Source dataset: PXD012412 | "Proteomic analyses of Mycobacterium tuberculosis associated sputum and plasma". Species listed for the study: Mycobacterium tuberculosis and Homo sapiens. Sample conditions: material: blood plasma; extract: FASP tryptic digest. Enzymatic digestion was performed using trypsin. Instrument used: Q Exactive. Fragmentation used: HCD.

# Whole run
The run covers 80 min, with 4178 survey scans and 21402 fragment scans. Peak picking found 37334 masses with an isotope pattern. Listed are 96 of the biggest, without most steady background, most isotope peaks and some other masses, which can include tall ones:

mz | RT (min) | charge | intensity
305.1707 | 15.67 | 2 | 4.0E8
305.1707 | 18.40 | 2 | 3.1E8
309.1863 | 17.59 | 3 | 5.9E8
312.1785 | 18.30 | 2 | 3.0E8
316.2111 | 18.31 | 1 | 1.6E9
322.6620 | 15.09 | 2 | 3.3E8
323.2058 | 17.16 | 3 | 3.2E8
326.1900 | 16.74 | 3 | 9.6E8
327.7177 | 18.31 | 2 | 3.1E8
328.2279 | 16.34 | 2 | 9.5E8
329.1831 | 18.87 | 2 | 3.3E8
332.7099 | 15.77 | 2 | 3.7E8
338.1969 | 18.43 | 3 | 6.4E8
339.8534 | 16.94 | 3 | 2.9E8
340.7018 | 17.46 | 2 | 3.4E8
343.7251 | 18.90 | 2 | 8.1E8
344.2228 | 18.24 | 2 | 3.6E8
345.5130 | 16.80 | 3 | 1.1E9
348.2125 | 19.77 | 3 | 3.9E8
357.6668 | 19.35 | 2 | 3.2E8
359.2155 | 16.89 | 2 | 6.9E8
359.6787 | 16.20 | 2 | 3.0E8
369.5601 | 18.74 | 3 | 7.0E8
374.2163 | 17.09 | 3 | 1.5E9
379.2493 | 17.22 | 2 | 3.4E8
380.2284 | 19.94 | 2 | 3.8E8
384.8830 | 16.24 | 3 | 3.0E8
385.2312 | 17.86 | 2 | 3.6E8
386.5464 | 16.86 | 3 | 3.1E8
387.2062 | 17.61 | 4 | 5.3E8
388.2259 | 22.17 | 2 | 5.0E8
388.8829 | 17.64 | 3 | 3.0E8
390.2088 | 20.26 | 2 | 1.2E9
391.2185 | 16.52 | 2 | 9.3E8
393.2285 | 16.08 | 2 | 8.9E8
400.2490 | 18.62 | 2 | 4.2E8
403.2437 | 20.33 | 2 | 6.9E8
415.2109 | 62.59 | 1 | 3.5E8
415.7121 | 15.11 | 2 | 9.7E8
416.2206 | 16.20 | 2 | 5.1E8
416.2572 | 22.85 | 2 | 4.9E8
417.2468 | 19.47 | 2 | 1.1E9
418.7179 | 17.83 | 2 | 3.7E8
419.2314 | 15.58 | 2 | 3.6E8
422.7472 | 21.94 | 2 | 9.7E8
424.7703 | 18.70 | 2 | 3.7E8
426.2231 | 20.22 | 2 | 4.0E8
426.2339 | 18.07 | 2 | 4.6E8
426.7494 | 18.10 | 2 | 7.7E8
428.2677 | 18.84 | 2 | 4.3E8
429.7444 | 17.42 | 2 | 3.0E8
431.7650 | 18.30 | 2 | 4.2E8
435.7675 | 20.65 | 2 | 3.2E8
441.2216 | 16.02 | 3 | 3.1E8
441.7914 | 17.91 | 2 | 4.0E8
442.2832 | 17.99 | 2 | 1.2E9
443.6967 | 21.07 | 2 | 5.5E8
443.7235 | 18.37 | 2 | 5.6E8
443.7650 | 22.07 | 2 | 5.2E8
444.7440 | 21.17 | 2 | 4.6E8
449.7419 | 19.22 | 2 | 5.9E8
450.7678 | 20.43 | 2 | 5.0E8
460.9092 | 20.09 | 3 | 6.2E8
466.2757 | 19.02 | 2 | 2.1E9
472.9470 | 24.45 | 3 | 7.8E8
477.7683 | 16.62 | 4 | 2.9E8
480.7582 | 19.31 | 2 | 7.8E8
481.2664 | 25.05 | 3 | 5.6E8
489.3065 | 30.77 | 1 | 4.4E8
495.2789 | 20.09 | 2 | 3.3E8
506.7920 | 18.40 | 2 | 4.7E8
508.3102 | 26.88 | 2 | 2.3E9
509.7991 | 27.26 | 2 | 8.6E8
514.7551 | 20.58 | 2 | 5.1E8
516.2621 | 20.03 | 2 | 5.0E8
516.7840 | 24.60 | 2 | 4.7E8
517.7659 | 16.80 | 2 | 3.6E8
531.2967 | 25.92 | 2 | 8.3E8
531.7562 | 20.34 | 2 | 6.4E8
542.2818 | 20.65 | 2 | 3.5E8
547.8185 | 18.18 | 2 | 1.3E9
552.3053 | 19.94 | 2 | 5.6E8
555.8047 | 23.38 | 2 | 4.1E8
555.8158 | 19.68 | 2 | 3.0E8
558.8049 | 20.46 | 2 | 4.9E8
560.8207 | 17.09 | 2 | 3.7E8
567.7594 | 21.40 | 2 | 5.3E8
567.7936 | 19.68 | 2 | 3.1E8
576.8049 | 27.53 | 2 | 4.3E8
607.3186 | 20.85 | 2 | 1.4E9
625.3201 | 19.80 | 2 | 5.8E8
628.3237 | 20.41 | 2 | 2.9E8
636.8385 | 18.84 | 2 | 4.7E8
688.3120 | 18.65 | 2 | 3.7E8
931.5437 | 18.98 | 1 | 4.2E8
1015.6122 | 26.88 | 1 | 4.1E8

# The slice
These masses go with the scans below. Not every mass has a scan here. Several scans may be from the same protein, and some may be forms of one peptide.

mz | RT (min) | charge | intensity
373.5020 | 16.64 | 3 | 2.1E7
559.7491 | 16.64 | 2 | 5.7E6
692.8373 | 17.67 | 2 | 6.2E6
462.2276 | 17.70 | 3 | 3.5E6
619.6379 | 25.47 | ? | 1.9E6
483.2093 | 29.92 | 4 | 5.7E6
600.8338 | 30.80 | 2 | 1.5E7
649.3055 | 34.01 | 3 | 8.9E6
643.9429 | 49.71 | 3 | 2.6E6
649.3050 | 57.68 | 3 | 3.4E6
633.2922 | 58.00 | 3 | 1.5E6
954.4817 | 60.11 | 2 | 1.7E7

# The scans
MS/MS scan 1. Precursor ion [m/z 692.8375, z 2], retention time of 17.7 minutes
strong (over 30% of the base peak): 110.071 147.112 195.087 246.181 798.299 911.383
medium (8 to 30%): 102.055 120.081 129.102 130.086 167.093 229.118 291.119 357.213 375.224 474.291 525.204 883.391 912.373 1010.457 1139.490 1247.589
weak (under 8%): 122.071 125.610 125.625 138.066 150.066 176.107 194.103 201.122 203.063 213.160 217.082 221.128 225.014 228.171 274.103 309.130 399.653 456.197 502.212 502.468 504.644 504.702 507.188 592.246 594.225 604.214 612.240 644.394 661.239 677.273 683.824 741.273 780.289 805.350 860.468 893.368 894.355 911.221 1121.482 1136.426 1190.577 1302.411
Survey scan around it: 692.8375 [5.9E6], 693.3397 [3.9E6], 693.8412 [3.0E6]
Match: HGNTDSEGIVEVK - very strong, 99%
Peak identities: 147.112: y1; 246.181: y2; 375.224: y3; 474.291: y4; 644.394: y6; 860.468: y8; 1190.577: y11; 195.087: b2; 309.130: b3; 525.204: b5; 612.240: b6; 741.273: b7; 798.299: b8; 399.653: b8++; 911.383: b9; 456.197: b9++; 1010.457: b10; 1139.490: b11; 129.102: y1-H2O; 130.086: y1-NH3; 228.171: y2-H2O; 357.213: y3-H2O; 291.119: b3-H2O; 507.188: b5-H2O; 594.225: b6-H2O; 780.289: b8-H2O; 893.368: b9-H2O; 894.355: b9-NH3; 1121.482: b11-H2O; 167.093: a2; 883.391: a9; 683.824: precursor-H2O++; 201.122: int(VE-CO); 213.160: int(IV); 217.082: int(TD); 229.118: int(VE); 274.103: int(SEG); 102.055: imm. E; 110.071: imm. H

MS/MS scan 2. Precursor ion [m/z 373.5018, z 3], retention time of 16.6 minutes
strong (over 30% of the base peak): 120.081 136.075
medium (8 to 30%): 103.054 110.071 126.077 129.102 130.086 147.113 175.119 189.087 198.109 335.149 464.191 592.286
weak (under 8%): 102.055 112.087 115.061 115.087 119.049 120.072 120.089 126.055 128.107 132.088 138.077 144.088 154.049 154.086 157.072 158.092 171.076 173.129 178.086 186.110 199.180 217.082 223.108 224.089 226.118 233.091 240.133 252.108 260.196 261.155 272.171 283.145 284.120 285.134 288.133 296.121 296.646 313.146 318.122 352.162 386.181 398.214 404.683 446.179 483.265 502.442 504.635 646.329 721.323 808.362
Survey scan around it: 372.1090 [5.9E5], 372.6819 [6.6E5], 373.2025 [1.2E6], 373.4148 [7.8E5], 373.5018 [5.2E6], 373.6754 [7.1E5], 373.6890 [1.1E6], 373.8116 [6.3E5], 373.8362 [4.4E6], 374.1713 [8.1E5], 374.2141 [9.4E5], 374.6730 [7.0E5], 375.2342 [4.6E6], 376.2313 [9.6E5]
Match: FYSEKEC[Carbamidomethyl]R - very strong, 99%
Peak identities: 175.119: y1; 335.149: y2; 464.191: y3; 592.286: y4; 296.646: y4++; 721.323: y5; 808.362: y6; 404.683: y6++; 158.092: y1-NH3; 318.122: y2-NH3; 446.179: y3-H2O; 224.089: y3-NH3++; 288.133: y4-NH3++; 352.162: y5-H2O++; 283.145: a2; 189.087: int(SE-CO); 217.082: int(SE); 102.055: imm. E; 112.087: imm. R-NH3; 120.081: imm. F; 136.075: imm. Y

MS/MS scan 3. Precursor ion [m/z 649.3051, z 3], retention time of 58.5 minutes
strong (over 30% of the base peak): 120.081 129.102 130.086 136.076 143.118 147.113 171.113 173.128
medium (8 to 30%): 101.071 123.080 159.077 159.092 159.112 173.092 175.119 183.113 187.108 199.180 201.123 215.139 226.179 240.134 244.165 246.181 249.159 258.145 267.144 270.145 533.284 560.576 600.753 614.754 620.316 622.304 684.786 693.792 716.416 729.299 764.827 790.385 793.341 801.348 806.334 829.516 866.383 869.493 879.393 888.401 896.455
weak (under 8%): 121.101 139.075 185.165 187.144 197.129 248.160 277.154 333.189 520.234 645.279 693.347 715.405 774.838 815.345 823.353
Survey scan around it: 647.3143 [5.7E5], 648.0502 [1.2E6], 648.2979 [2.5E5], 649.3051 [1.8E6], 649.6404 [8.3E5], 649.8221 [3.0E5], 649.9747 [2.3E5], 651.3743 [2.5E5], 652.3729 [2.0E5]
Match: unassigned

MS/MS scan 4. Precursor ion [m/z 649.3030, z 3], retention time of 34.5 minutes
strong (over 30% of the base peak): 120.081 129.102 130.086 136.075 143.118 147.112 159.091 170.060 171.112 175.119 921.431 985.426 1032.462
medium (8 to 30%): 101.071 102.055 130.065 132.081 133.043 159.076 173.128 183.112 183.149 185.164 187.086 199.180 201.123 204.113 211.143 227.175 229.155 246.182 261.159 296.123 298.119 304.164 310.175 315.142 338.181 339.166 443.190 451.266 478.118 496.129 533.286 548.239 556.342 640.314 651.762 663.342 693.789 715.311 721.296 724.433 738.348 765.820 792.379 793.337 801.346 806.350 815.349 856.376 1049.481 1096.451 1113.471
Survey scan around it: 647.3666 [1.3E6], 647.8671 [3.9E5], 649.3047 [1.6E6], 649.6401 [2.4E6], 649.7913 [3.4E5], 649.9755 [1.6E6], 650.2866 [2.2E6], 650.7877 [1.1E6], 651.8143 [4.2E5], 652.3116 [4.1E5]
Match: AVLDVFEEGTEASAATAVK + a calcium ion in place of two protons (+37.947 Da) (site open) - very weak, 25%; or something unlisted - moderate, 75%
Peak identities: 147.112: y1; 246.182: y2; 171.112: b2; 129.102: y1-H2O; 130.086: y1-NH3; 229.155: y2-NH3; 201.123: y4-NH3++; 143.118: a2; 102.055: imm. E; 120.081: imm. F

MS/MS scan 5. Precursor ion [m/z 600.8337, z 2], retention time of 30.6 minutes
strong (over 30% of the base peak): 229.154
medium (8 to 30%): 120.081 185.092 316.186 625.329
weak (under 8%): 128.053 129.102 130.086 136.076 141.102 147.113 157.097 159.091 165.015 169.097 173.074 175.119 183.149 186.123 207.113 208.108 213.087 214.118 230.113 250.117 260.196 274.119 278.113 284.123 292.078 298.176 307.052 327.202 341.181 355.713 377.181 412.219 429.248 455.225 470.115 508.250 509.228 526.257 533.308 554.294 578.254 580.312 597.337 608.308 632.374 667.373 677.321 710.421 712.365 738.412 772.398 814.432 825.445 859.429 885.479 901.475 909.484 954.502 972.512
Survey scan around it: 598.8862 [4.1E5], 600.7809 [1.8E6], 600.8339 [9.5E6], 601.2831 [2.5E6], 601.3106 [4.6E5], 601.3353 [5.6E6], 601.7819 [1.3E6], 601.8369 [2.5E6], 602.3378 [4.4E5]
Match: APDKNVIFSPL - very strong, 99%
Peak identities: 229.154: y2; 316.186: y3; 169.097: b2; 284.123: b3; 412.219: b4; 526.257: b5; 625.329: b6; 738.412: b7; 885.479: b8; 972.512: b9; 298.176: y3-H2O; 508.250: b5-H2O; 608.308: b6-NH3; 954.502: b9-H2O; 141.102: a2; 597.337: a6; 710.421: a7; 157.097: int(SP-CO); 185.092: int(SP); 186.123: int(NV-CO); 213.087: int(PD); 214.118: int(NV); 327.202: int(NVI); 341.181: int(PDK); 455.225: int(PDKN); 554.294: int(PDKNV); 667.373: int(PDKNVI); 120.081: imm. F

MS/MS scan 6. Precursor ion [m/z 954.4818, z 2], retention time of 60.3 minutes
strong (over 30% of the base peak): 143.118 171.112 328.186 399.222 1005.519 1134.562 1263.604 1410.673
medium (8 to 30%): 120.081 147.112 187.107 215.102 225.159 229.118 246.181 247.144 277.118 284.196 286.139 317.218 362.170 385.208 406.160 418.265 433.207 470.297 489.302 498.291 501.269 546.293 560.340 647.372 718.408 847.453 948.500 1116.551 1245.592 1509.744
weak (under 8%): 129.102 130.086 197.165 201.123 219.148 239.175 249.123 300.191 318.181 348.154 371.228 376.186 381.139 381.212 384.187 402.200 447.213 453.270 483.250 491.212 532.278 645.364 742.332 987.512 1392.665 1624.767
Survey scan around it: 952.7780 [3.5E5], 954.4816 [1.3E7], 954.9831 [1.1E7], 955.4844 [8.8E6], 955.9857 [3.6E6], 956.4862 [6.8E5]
Match: AVLDVFEEGTEASAATAVK - very strong, 99%
Peak identities: 147.112: y1; 246.181: y2; 317.218: y3; 418.265: y4; 489.302: y5; 560.340: y6; 647.372: y7; 718.408: y8; 847.453: y9; 948.500: y10; 1005.519: y11; 1134.562: y12; 1263.604: y13; 1410.673: y14; 1509.744: y15; 1624.767: y16; 171.112: b2; 284.196: b3; 399.222: b4; 498.291: b5; 645.364: b6; 129.102: y1-H2O; 130.086: y1-NH3; 300.191: y3-NH3; 987.512: y11-H2O; 1116.551: y12-H2O; 1245.592: y13-H2O; 1392.665: y14-H2O; 381.212: b4-H2O; 143.118: a2; 371.228: a4; 470.297: a5; 187.107: int(DV-CO); 201.123: int(LD-CO); 215.102: int(DV); 219.148: int(VF-CO); 229.118: int(LD); 247.144: int(VF); 249.123: int(FE-CO); 277.118: int(FE); 328.186: int(VLD); 362.170: int(DVF); 376.186: int(VFE); 406.160: int(FEE); 491.212: int(DVFE); 120.081: imm. F

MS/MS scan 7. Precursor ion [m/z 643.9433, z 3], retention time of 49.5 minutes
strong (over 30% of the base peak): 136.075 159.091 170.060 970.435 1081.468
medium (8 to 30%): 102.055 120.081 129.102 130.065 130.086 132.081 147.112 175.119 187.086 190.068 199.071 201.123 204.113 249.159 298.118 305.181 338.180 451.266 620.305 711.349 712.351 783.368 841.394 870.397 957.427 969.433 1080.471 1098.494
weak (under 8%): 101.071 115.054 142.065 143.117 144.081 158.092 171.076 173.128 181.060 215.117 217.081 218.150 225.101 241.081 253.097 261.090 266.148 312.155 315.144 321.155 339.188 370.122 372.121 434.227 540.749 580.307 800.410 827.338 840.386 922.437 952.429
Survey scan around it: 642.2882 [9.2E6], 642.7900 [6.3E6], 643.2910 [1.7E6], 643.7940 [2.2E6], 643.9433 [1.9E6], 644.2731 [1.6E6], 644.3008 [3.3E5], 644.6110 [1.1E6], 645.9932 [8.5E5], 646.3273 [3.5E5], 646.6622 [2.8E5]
Match: not identified

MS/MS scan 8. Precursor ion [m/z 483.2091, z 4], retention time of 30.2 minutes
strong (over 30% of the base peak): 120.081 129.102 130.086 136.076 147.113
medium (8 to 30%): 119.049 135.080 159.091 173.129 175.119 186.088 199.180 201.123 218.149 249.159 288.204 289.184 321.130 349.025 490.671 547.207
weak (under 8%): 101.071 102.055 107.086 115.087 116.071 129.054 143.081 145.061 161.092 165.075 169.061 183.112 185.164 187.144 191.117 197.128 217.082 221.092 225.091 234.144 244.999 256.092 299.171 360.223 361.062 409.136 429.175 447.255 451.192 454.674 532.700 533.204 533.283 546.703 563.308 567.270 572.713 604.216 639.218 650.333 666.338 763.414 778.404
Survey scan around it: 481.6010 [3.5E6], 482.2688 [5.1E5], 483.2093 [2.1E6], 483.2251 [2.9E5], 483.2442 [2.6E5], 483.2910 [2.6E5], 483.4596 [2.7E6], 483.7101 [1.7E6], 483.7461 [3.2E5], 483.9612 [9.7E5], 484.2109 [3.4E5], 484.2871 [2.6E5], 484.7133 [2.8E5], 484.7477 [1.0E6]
Match: LYGSEAFATDFQDSAAAK with a calcium ion in place of two protons (+37.947 Da); the site is not settled - weak, 40%; or something unlisted - weak, 60%
Peak identities: 147.113: y1; 218.149: y2; 289.184: y3; 360.223: y4; 447.255: y5; 129.102: y1-H2O; 130.086: y1-NH3; 201.123: y2-NH3; 249.159: a2; 115.087: int(AA-CO); 143.081: int(AA); 145.061: int(GS); 217.082: int(SE); 221.092: int(YG); 101.071: imm. Q; 102.055: imm. E; 120.081: imm. F; 136.076: imm. Y

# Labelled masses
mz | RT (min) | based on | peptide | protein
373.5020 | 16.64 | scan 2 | FYSEKEC[Carbamidomethyl]R | AMBP
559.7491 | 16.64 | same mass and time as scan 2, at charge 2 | FYSEKEC[Carbamidomethyl]R | AMBP
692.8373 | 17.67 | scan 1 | HGNTDSEGIVEVK | CFI
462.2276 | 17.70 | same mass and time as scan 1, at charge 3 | HGNTDSEGIVEVK | CFI
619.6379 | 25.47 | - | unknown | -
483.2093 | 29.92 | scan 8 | LYGSEAFATDFQDSAAAK with a calcium ion in place of two protons (+37.947 Da); the site is not settled (only a guess) | SERPINA3, if the peptide is right
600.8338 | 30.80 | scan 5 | APDKNVIFSPL | SERPINA3
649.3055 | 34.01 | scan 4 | AVLDVFEEGTEASAATAVK, carrying a calcium ion in place of two protons (+37.947 Da) at an undetermined site (only a guess) | SERPINA3, if the peptide is right
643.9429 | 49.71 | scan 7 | unknown | -
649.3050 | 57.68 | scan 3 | unknown | -
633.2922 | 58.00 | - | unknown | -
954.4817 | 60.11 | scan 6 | AVLDVFEEGTEASAATAVK | SERPINA3

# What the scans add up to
- Scans 5 and 6: 2 peptides of Alpha-1-antichymotrypsin (SERPINA3, P01011). These scans cover residues 68-78 and 361-379 of its 423 residues. Scans 4 and 8 may belong here too.